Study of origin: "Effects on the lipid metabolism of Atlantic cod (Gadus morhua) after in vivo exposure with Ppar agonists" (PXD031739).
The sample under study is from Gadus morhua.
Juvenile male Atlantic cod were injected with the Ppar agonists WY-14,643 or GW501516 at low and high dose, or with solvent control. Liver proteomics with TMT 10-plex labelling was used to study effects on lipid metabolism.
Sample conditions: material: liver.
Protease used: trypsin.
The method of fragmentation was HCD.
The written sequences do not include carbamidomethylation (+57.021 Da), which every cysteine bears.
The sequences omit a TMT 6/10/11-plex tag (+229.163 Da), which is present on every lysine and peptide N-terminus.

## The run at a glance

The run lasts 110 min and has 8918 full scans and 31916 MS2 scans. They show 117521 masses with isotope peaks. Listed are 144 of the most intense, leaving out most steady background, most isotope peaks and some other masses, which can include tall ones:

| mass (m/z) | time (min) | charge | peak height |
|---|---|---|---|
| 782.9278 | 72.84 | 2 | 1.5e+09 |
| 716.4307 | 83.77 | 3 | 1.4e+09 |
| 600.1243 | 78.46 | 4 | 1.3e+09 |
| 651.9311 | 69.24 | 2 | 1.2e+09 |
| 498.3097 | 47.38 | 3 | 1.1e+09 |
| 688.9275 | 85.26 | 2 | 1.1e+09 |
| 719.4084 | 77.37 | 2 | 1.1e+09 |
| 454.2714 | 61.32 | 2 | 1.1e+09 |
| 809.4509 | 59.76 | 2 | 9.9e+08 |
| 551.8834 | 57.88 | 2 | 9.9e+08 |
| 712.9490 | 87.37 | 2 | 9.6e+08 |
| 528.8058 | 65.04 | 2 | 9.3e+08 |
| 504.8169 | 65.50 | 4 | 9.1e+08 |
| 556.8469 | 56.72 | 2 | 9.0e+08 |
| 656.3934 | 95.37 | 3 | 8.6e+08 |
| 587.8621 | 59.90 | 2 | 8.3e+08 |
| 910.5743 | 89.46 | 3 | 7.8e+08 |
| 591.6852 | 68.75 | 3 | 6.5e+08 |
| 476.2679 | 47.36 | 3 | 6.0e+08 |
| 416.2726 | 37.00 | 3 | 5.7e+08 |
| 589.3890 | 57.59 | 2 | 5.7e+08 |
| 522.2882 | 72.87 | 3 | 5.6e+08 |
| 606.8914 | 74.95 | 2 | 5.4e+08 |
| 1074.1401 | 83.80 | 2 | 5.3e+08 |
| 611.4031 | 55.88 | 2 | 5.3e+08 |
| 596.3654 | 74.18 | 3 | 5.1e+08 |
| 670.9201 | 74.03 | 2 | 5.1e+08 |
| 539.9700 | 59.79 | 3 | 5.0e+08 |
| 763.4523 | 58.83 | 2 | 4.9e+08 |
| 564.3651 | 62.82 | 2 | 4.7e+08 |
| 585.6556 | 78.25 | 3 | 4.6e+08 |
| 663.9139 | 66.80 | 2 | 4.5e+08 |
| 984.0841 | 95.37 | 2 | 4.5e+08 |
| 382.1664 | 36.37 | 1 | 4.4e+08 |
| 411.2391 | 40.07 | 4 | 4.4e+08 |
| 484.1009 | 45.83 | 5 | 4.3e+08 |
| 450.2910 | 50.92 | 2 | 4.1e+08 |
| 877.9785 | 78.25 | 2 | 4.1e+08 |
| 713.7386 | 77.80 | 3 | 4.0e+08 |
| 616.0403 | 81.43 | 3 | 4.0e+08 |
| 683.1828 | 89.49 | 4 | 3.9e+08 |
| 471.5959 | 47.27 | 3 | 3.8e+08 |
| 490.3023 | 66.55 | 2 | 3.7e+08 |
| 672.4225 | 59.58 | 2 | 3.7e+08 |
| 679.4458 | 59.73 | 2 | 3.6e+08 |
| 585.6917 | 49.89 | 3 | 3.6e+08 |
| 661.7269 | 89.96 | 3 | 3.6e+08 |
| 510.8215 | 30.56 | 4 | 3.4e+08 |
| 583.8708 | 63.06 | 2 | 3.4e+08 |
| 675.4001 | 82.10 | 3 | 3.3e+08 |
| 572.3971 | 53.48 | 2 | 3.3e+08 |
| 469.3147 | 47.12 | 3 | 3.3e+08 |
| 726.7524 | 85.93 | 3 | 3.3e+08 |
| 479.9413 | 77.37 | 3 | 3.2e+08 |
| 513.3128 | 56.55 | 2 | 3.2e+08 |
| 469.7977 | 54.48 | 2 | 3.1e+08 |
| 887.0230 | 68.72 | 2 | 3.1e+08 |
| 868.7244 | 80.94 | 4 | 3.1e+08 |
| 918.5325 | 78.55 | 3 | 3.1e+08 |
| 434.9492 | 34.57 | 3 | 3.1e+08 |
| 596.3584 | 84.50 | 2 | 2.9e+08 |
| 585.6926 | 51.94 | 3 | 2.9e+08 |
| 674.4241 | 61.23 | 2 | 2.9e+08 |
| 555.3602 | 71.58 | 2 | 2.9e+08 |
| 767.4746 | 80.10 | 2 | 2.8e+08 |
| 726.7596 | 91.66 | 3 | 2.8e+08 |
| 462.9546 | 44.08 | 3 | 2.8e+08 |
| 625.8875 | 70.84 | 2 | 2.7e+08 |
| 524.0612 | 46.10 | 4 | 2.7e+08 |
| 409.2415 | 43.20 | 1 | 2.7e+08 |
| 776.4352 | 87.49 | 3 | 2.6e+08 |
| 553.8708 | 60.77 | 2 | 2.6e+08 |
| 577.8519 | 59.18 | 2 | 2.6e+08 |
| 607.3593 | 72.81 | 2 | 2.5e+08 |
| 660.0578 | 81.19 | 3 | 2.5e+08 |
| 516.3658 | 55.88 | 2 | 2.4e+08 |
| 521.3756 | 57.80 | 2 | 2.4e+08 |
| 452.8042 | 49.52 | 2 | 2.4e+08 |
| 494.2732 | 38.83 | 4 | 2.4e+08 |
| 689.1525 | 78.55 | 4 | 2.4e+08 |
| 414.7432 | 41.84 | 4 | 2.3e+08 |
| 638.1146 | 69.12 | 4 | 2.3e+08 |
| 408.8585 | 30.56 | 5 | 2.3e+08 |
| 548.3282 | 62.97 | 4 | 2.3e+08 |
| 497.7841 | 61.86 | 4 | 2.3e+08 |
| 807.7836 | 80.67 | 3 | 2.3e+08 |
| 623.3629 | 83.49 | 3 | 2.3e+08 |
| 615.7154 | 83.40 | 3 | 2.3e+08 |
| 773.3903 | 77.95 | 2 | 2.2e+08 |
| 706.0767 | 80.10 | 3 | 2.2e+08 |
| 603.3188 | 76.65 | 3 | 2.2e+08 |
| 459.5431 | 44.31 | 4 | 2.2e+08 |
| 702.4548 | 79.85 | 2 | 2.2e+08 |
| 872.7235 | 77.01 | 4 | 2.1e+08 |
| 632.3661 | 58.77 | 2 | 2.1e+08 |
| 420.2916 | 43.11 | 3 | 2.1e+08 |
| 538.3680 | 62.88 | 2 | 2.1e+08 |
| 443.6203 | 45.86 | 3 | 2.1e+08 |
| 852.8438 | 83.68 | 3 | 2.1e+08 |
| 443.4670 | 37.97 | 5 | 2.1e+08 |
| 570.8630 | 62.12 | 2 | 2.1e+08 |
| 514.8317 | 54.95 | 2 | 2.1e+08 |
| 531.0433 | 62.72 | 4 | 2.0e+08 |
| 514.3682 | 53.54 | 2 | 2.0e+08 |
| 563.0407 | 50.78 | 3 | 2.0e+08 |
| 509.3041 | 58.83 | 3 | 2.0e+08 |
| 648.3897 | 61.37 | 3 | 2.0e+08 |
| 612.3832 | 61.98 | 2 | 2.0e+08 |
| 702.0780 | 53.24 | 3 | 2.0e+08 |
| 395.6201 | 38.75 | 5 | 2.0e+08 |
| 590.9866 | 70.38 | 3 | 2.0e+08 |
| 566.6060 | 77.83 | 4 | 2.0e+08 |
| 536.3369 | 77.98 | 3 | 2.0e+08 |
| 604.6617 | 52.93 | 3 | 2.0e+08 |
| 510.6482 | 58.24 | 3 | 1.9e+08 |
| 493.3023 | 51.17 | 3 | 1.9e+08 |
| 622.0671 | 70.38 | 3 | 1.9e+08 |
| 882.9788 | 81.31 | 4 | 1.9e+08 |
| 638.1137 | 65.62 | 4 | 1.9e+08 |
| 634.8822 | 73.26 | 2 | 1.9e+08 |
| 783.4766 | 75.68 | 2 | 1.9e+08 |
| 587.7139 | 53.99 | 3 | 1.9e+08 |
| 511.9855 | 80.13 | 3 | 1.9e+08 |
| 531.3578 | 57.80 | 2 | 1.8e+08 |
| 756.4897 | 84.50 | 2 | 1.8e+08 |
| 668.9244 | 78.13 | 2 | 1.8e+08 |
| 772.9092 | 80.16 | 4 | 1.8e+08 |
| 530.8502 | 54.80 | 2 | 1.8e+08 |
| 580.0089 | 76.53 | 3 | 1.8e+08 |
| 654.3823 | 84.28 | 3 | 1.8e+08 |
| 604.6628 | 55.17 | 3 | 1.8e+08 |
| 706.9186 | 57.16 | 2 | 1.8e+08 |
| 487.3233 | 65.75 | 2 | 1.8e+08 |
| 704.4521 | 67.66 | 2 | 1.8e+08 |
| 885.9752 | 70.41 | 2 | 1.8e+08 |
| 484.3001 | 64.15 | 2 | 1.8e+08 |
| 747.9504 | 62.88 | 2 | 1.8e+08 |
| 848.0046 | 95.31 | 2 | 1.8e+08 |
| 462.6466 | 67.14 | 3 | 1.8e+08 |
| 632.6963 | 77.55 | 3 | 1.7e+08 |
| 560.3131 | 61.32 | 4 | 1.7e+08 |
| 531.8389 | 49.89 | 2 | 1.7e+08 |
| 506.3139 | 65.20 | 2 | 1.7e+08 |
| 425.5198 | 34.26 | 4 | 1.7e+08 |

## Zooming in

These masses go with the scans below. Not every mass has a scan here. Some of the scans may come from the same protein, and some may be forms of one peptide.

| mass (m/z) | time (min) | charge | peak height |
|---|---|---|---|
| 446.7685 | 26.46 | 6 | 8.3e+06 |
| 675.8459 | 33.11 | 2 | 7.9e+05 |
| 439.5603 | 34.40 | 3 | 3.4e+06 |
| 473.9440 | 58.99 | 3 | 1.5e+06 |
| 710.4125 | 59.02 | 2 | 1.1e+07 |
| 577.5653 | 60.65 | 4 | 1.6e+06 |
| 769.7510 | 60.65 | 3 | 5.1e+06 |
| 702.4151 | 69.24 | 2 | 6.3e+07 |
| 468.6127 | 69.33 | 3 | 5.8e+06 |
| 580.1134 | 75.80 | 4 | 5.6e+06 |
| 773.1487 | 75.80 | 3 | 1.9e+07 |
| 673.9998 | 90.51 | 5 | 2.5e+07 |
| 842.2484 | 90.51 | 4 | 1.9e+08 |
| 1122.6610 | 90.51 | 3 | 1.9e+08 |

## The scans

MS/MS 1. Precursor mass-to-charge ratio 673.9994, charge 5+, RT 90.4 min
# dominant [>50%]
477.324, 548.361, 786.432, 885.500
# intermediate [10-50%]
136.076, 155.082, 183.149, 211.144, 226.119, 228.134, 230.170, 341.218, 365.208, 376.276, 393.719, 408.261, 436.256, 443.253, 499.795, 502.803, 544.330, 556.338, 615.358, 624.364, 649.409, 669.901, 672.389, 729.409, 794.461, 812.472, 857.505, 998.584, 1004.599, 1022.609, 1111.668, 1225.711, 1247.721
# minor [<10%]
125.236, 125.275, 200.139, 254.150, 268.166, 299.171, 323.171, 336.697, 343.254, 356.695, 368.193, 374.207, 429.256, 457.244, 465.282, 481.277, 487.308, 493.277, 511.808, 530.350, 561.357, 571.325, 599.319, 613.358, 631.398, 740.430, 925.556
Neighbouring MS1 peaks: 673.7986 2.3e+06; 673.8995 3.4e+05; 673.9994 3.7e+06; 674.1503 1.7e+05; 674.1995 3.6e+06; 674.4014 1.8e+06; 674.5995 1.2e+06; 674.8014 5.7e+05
Putative peptide: LSGGQGGVIINIASLAGLGPLPGAPIYTATK at M+1 (99%)
Protein: 15-hydroxyprostaglandin dehydrogenase [NAD(+)] (zgc:56585, A0A8C5B5R8)
Fragment annotation:
mz,ion
136.076,imm Y
155.082,int GP
183.149,int PL-CO
200.139,int IN-CO
211.144,int PL
226.119,int PGA
228.134,int IN
230.170,cleaved tag
268.166,int LGP
299.171,int NIA
323.171,int PGAP
341.218,int IIN
343.254,b1
374.207,int PIY
376.276,y1
436.256,int PLPGA
477.324,y2
487.308,b3
502.803,y7-H2O++
511.808,y7++
530.350,y3-H2O
544.330,b4
548.361,y3
599.319,int PGAPIY
615.358,y10-H2O++
624.364,y10++
631.398,y4-H2O
649.409,y4
672.389,b5
729.409,b6
786.432,b7
794.461,y5-H2O
812.472,y5
857.505,a8
885.500,b8
925.556,y6
998.584,b9
1004.599,y7-H2O
1022.609,y7
1111.668,b10
1225.711,b11
1247.721,y10

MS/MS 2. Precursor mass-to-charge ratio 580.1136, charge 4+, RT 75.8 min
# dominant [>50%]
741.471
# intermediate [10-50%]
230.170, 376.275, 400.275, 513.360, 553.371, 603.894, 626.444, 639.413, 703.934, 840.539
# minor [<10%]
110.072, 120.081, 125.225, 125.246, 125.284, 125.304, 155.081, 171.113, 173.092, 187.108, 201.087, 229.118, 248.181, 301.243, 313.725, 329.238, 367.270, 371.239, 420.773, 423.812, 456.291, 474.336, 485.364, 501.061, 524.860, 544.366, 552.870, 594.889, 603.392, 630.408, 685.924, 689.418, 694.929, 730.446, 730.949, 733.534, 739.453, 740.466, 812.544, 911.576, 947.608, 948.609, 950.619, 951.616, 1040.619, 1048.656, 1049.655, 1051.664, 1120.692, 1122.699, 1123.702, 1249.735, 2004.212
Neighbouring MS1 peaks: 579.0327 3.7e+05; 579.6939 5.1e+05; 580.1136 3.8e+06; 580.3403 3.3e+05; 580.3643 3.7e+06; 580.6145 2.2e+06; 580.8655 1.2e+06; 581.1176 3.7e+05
Putative peptide: VALLDVAEATGTTLKK (99%)
Protein: 15-hydroxyprostaglandin dehydrogenase [NAD(+)] (zgc:56585, A0A8C5B5R8)
Fragment annotation:
mz,ion
155.081,int AT-H2O
171.113,int VA
173.092,int AT
201.087,int AE
229.118,int LD
230.170,cleaved tag
301.243,a1
329.238,b1
367.270,y2++
376.275,y1
400.275,b2
423.812,y3++
474.336,y4++
485.364,a3
513.360,b3
524.860,y5++
544.366,y6-H2O++
553.371,y6++
594.889,y7-H2O++
603.894,y7++
626.444,b4
630.408,y8-H2O++
639.413,y8++
694.929,y9-H2O++
703.934,y9++
730.446,y10-H2O++
730.949,y10-H2O++ M+1
733.534,y2
739.453,y10++
741.471,b5
812.544,a6
840.539,b6
911.576,b7
1040.619,b8

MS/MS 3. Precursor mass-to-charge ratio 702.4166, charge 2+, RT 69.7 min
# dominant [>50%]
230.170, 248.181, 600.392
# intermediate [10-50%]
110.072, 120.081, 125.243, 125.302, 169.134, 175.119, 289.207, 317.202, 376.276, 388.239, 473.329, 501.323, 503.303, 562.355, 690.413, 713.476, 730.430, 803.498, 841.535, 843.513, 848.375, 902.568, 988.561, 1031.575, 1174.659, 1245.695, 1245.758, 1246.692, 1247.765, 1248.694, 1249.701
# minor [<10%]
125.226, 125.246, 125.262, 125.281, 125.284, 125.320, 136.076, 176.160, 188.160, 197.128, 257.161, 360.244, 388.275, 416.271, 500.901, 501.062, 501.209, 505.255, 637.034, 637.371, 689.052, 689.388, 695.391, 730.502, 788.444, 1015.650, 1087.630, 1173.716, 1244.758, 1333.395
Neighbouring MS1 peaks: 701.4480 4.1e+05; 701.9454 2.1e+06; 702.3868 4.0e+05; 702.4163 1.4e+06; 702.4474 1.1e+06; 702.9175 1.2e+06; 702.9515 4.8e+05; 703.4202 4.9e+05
Putative peptide: SVSINLMGVVR (99%)
Protein: 15-hydroxyprostaglandin dehydrogenase [NAD(+)] (zgc:56585, A0A8C5B5R8)
Fragment annotation:
mz,ion
175.119,y1
230.170,cleaved tag
257.161,y2-NH3
289.207,a1
317.202,b1
388.275,a2
416.271,b2
503.303,b3
730.430,b5
788.444,y7
843.513,b6
988.561,y9
1031.575,b8
1087.630,y10
Likely interfering peptide: SALVLQWK (2+, m/z 701.95): y1 376.276, b2 388.239, b3 501.323, y2 562.355, b4 600.392, y3 690.413, b5 713.476, y4 803.498, b6 841.535, y5 902.568, y6 1015.650

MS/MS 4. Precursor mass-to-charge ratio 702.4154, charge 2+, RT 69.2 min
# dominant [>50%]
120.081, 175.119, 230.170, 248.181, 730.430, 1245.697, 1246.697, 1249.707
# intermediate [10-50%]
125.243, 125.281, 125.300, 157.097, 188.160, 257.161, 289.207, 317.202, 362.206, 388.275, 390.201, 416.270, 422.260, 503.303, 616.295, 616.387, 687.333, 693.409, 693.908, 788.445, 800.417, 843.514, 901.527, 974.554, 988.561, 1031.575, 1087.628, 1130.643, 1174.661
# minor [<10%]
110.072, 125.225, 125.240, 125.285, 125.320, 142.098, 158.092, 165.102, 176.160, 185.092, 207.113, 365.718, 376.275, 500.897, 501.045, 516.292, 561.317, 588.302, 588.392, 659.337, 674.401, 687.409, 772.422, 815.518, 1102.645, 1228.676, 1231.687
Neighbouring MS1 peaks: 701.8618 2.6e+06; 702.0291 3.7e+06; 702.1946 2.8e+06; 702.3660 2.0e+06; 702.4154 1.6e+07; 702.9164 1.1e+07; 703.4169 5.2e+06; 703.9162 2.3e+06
The same precursor as scan 3. The peaks in common include that scan's b3, b5, b6, b8, y1, y7, y9 and y10.
Putative peptide: SVSINLMGVVR (99%)
Protein: 15-hydroxyprostaglandin dehydrogenase [NAD(+)] (zgc:56585, A0A8C5B5R8)
Fragment annotation:
mz,ion
158.092,y1-NH3
175.119,y1
230.170,cleaved tag
257.161,y2-NH3
289.207,a1
317.202,b1
388.275,a2
416.270,b2
503.303,b3
561.317,y5
588.392,a4
616.387,b4
674.401,y6
693.409,parent-H2O++
693.908,parent-NH3++
730.430,b5
788.445,y7
815.518,a6
843.514,b6
901.527,y8
974.554,b7
988.561,y9
1031.575,b8
1087.628,y10
1102.645,a9
1130.643,b9

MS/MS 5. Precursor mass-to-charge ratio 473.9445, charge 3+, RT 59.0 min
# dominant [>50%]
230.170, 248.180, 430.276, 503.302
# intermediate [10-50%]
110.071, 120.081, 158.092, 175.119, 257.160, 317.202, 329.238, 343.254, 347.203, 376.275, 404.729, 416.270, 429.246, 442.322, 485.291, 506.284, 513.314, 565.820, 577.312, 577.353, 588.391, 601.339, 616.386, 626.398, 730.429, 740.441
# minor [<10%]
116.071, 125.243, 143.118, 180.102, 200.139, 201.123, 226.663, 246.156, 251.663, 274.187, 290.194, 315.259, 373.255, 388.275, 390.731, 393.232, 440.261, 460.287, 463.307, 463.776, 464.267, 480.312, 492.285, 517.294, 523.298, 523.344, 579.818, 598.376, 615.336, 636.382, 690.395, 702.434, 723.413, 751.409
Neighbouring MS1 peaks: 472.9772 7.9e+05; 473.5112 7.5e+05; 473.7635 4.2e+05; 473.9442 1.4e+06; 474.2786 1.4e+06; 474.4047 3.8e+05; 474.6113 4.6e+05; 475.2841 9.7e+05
Relative to scan 3, this peptide measures about 15.99 Da heavier. Recurring here: that scan's b1, b2, b3, b5 and y1.
Putative peptide: SVSINLM(ox)GVVR (99%)
Protein: 15-hydroxyprostaglandin dehydrogenase [NAD(+)] (zgc:56585, A0A8C5B5R8)
Fragment annotation:
mz,ion
158.092,y1-NH3
175.119,y1
230.170,cleaved tag
257.160,y2-NH3
274.187,y2
317.202,b1
373.255,y3
388.275,a2
416.270,b2
430.276,y4
485.291,b3-H2O
503.302,b3
513.314,y5-CH4SO
577.312,y5
588.391,a4
598.376,b4-H2O
616.386,b4
626.398,y6-CH4SO
690.395,y6
702.434,a5
730.429,b5
740.441,y7-CH4SO

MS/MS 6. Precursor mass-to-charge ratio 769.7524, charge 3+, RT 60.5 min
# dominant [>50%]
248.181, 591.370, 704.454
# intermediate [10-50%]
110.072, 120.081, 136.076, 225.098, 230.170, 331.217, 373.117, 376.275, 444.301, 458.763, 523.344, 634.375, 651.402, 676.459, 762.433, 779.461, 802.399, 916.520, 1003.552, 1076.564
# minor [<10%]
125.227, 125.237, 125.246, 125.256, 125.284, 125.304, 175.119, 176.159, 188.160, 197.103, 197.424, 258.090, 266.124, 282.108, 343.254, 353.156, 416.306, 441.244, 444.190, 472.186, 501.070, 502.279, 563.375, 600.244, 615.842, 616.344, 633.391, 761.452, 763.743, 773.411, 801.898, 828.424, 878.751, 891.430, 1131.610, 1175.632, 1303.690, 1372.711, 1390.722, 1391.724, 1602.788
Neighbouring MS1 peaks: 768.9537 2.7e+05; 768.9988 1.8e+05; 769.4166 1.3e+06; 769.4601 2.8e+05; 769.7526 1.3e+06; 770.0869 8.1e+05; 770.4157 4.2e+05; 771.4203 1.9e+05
Putative peptide: TLFIPCDVQSHQQFK at M+1 (99%)
Protein: 15-hydroxyprostaglandin dehydrogenase [NAD(+)] (zgc:56585, A0A8C5B5R8)
Fragment annotation:
mz,ion
110.072,imm H
120.081,imm F
197.103,int SH-CO
225.098,int SH
230.170,cleaved tag
258.090,int PC
266.124,int HQ
331.217,b1
353.156,int QSH
373.117,int PCD
376.275,y1
416.306,a2
444.301,b2
458.763,y5++
472.186,int PCDV
502.279,y6++
523.344,y2
563.375,a3
591.370,b3
600.244,int PCDVQ
615.842,y8++
616.344,y8++ M+1
633.391,y3-H2O
634.375,y3-NH3
651.402,y3
676.459,a4
704.454,b4
761.452,y4-H2O
762.433,y4-NH3
763.743,parent-NH3+++
779.461,y4
801.898,y11++
802.399,y11++ M+1
828.424,b12++
916.520,y5
1003.552,y6
1076.564,b7
1131.610,y7
1175.632,b8
1303.690,b9
1372.711,b10-H2O
1390.722,b10
1391.724,b10 M+1
1602.788,y11

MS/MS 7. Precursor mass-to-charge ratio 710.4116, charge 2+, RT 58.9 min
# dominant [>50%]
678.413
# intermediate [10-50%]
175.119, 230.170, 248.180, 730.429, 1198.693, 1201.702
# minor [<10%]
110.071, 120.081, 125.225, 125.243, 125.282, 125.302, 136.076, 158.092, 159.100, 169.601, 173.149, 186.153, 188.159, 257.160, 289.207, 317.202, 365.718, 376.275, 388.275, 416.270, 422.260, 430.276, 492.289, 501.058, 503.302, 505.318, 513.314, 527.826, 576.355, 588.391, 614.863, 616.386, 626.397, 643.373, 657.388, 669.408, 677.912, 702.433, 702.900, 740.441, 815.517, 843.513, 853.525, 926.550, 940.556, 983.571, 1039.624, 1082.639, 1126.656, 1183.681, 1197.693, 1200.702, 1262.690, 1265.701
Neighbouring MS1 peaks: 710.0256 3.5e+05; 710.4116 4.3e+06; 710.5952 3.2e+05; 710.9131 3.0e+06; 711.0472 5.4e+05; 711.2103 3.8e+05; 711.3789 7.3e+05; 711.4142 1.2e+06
Same neutral mass as scan 5, at another charge and at about the same time. Shared peaks include that scan's b1, b2, b3, b4, b5, y1 and y4.
Putative peptide: SVSINLM(ox)GVVR (99%)
Protein: 15-hydroxyprostaglandin dehydrogenase [NAD(+)] (zgc:56585, A0A8C5B5R8)
Fragment annotation:
mz,ion
158.092,y1-NH3
175.119,y1
230.170,cleaved tag
257.160,y2-NH3
289.207,a1
317.202,b1
388.275,a2
416.270,b2
430.276,y4
503.302,b3
513.314,y5-CH4SO
588.391,a4
616.386,b4
626.397,y6-CH4SO
678.413,parent-CH4SO++
702.433,a5
730.429,b5
740.441,y7-CH4SO
815.517,a6
843.513,b6
853.525,y8-CH4SO
926.550,b7-CH4SO
940.556,y9-CH4SO
983.571,b8-CH4SO
1039.624,y10-CH4SO
1082.639,b9-CH4SO

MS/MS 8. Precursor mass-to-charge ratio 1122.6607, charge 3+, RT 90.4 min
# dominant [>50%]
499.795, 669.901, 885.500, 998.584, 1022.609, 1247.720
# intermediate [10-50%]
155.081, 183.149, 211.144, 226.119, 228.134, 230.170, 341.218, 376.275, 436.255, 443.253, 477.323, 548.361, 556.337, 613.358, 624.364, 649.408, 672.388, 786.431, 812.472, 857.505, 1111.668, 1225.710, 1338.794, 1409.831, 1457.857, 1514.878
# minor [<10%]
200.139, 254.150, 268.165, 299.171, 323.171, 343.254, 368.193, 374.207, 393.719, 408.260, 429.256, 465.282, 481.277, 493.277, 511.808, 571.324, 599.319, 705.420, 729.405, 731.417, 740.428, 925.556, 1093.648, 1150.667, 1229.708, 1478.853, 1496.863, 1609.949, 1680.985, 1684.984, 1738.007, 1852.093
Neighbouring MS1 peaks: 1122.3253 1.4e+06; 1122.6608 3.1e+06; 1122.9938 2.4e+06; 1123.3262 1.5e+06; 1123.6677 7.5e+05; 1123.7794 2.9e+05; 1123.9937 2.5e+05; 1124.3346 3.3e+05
Putative peptide: LSGGQGGVIINIASLAGLGPLPGAPIYTATK at M+1 (99%)
Protein: 15-hydroxyprostaglandin dehydrogenase [NAD(+)] (zgc:56585, A0A8C5B5R8)
Fragment annotation:
mz,ion
155.081,int GP
183.149,int PL-CO
200.139,int IN-CO
211.144,int PL
226.119,int PGA
228.134,int IN
230.170,cleaved tag
268.165,int LGP
299.171,int NIA
323.171,int PGAP
341.218,int IIN
343.254,b1
374.207,int PIY
376.275,y1
436.255,int PLPGA
477.323,y2
511.808,y7++
548.361,y3
599.319,int PGAPIY
624.364,y10++
649.408,y4
672.388,b5
729.405,b6
786.431,b7
812.472,y5
857.505,a8
885.500,b8
925.556,y6
998.584,b9
1022.609,y7
1093.648,y8
1111.668,b10
1150.667,y9
1225.710,b11
1229.708,y10-H2O
1247.720,y10
1338.794,b12
1409.831,b13
1457.857,y12
1478.853,b14-H2O
1496.863,b14
1514.878,y13
1609.949,b15
1680.985,b16
1684.984,y15
1738.007,b17
1852.093,y17-NH3

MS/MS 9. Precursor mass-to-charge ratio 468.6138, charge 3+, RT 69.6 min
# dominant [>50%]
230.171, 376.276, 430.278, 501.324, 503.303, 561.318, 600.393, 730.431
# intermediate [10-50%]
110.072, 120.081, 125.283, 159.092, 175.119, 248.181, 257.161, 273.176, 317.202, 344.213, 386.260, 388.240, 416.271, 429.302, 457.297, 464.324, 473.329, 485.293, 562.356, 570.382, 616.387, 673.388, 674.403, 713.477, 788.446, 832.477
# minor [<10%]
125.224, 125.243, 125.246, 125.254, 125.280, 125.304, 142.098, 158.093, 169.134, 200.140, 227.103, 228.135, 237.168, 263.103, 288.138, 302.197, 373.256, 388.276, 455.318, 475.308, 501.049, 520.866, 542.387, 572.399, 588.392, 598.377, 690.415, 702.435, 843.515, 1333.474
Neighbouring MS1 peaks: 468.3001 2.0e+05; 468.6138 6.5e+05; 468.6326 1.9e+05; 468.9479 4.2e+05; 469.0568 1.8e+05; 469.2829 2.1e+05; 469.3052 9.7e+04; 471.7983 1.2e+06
Same neutral mass as scan 3, at another charge and at about the same time. Recurring here: scan 3's b1, b2, b3, b5, b6, y1 and y7.
Putative peptide: SVSINLMGVVR (99%)
Protein: 15-hydroxyprostaglandin dehydrogenase [NAD(+)] (zgc:56585, A0A8C5B5R8)
Fragment annotation:
mz,ion
158.093,y1-NH3
175.119,y1
230.171,cleaved tag
257.161,y2-NH3
288.138,int MGV
317.202,b1
373.256,y3
388.276,a2
416.271,b2
430.278,y4
475.308,a3
485.293,b3-H2O
503.303,b3
561.318,y5
588.392,a4
598.377,b4-H2O
616.387,b4
674.403,y6
702.435,a5
730.431,b5
788.446,y7
843.515,b6
Likely interfering peptide: SALVLQWK (3+, m/z 468.30): y1 376.276, b2 388.240, b3 501.324, y2 562.356, b4 600.393, y3 690.415, b5 713.477

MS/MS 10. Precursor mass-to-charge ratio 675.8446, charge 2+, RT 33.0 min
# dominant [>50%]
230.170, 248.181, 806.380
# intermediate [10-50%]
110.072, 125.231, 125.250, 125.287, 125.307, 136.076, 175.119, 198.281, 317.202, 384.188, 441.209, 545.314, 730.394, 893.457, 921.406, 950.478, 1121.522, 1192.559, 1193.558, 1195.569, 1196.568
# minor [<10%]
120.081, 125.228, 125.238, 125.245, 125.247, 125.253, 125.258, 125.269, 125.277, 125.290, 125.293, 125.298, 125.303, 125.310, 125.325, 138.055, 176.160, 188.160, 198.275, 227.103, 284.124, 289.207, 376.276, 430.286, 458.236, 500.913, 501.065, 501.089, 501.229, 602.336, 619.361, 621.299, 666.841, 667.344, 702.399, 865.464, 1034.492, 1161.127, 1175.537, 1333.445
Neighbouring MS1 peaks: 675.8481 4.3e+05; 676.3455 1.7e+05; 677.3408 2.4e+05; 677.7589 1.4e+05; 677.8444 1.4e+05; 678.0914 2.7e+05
Putative peptide: SLDGQYGPER (99%)
Protein: 15-hydroxyprostaglandin dehydrogenase [NAD(+)] (zgc:56585, A0A8C5B5R8)
Fragment annotation:
mz,ion
136.076,imm Y
175.119,y1
230.170,cleaved tag
284.124,int GPE
289.207,a1
317.202,b1
384.188,y3-NH3
430.286,b2
441.209,y4-NH3
458.236,y4
545.314,b3
602.336,b4
621.299,y5
666.841,parent-H2O++
667.344,parent-H2O++ M+1
702.399,a5
730.394,b5
806.380,y7
865.464,a6
893.457,b6
921.406,y8
950.478,b7
1034.492,y9

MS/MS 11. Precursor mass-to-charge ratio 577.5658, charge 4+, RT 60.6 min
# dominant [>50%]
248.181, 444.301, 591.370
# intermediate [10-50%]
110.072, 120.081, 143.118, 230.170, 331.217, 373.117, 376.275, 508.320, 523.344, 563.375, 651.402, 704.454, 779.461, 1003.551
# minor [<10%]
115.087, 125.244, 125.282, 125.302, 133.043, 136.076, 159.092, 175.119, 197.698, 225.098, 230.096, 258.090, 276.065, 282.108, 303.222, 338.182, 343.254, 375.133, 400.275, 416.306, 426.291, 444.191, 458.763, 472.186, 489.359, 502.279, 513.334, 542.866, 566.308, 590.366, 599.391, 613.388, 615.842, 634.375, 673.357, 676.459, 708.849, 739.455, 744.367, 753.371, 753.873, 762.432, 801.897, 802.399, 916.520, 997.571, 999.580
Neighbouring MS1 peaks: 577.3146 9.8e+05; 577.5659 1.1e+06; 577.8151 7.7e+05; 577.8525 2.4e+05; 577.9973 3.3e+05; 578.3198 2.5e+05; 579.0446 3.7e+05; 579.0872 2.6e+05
Putative peptide: TLFIPCDVQSHQQFK at M+1 (99%)
Protein: 15-hydroxyprostaglandin dehydrogenase [NAD(+)] (zgc:56585, A0A8C5B5R8)
Fragment annotation:
mz,ion
110.072,imm H
120.081,imm F
133.043,imm C(cam)
225.098,int SH
230.096,int PC-CO
230.170,cleaved tag
258.090,int PC
276.065,int CD
303.222,a1
331.217,b1
373.117,int PCD
375.133,int CDV
376.275,y1
416.306,a2
426.291,b2-H2O
444.301,b2
458.763,y5++
472.186,int PCDV
502.279,y6++
523.344,y2
563.375,a3
566.308,y7++
591.370,b3
615.842,y8++
634.375,y3-NH3
651.402,y3
673.357,y9++
676.459,a4
704.454,b4
744.367,y10-H2O++
753.371,y10++
753.873,y10++ M+1
762.432,y4-NH3
779.461,y4
801.897,y11++
802.399,y11++ M+1
916.520,y5
1003.551,y6

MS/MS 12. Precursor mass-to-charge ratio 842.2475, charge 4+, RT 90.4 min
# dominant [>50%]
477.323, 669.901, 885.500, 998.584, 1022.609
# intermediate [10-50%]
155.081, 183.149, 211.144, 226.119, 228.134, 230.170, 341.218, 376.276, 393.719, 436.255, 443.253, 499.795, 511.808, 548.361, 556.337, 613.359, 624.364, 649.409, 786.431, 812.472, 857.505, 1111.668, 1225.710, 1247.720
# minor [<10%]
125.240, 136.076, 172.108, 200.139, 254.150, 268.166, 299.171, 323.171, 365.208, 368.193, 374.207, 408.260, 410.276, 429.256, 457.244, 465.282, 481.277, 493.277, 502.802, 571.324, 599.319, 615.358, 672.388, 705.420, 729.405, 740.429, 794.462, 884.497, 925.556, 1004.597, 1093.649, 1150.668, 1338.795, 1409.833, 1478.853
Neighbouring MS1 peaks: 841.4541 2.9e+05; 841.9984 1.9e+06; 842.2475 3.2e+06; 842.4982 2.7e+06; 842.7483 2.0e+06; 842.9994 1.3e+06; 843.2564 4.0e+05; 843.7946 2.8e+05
Putative peptide: LSGGQGGVIINIASLAGLGPLPGAPIYTATK at M+1 (99%)
Protein: 15-hydroxyprostaglandin dehydrogenase [NAD(+)] (zgc:56585, A0A8C5B5R8)
Fragment annotation:
mz,ion
136.076,imm Y
155.081,int GP
183.149,int PL-CO
200.139,int IN-CO
211.144,int PL
226.119,int PGA
228.134,int IN
230.170,cleaved tag
268.166,int LGP
299.171,int NIA
323.171,int PGAP
341.218,int IIN
374.207,int PIY
376.276,y1
436.255,int PLPGA
477.323,y2
502.802,y7-H2O++
511.808,y7++
548.361,y3
599.319,int PGAPIY
615.358,y10-H2O++
624.364,y10++
649.409,y4
672.388,b5
729.405,b6
786.431,b7
794.462,y5-H2O
812.472,y5
857.505,a8
885.500,b8
925.556,y6
998.584,b9
1004.597,y7-H2O
1022.609,y7
1093.649,y8
1111.668,b10
1150.668,y9
1225.710,b11
1247.720,y10
1338.795,b12
1409.833,b13
1478.853,b14-H2O

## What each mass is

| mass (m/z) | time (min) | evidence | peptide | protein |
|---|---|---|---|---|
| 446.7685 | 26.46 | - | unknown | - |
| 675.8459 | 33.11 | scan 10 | SLDGQYGPER | 15-hydroxyprostaglandin dehydrogenase [NAD(+)] (A0A8C5B5R8) |
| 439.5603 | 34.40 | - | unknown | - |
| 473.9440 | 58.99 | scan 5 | SVSINLM(ox)GVVR | 15-hydroxyprostaglandin dehydrogenase [NAD(+)] (A0A8C5B5R8) |
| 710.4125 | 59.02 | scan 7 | SVSINLM(ox)GVVR | 15-hydroxyprostaglandin dehydrogenase [NAD(+)] (A0A8C5B5R8) |
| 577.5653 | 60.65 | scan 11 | TLFIPCDVQSHQQFK at M+1 | 15-hydroxyprostaglandin dehydrogenase [NAD(+)] (A0A8C5B5R8) |
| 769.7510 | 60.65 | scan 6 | TLFIPCDVQSHQQFK at M+1 | 15-hydroxyprostaglandin dehydrogenase [NAD(+)] (A0A8C5B5R8) |
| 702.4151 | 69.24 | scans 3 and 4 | SVSINLMGVVR | 15-hydroxyprostaglandin dehydrogenase [NAD(+)] (A0A8C5B5R8) |
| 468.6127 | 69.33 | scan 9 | SVSINLMGVVR | 15-hydroxyprostaglandin dehydrogenase [NAD(+)] (A0A8C5B5R8) |
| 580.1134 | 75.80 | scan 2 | VALLDVAEATGTTLKK | 15-hydroxyprostaglandin dehydrogenase [NAD(+)] (A0A8C5B5R8) |
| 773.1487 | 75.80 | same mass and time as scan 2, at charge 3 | VALLDVAEATGTTLKK | 15-hydroxyprostaglandin dehydrogenase [NAD(+)] (A0A8C5B5R8) |
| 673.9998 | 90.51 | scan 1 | LSGGQGGVIINIASLAGLGPLPGAPIYTATK at M+1 | 15-hydroxyprostaglandin dehydrogenase [NAD(+)] (A0A8C5B5R8) |
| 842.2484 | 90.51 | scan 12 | LSGGQGGVIINIASLAGLGPLPGAPIYTATK at M+1 | 15-hydroxyprostaglandin dehydrogenase [NAD(+)] (A0A8C5B5R8) |
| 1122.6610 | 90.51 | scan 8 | LSGGQGGVIINIASLAGLGPLPGAPIYTATK at M+1 | 15-hydroxyprostaglandin dehydrogenase [NAD(+)] (A0A8C5B5R8) |

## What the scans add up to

- Scans 1, 2, 3, 4, 5, 6, 7, 8, 9, 10, 11 and 12: 5 peptides of 15-hydroxyprostaglandin dehydrogenase [NAD(+)] (zgc:56585, A0A8C5B5R8). These scans cover residues 114-154, 185-195 and 207-237 of its 345 residues.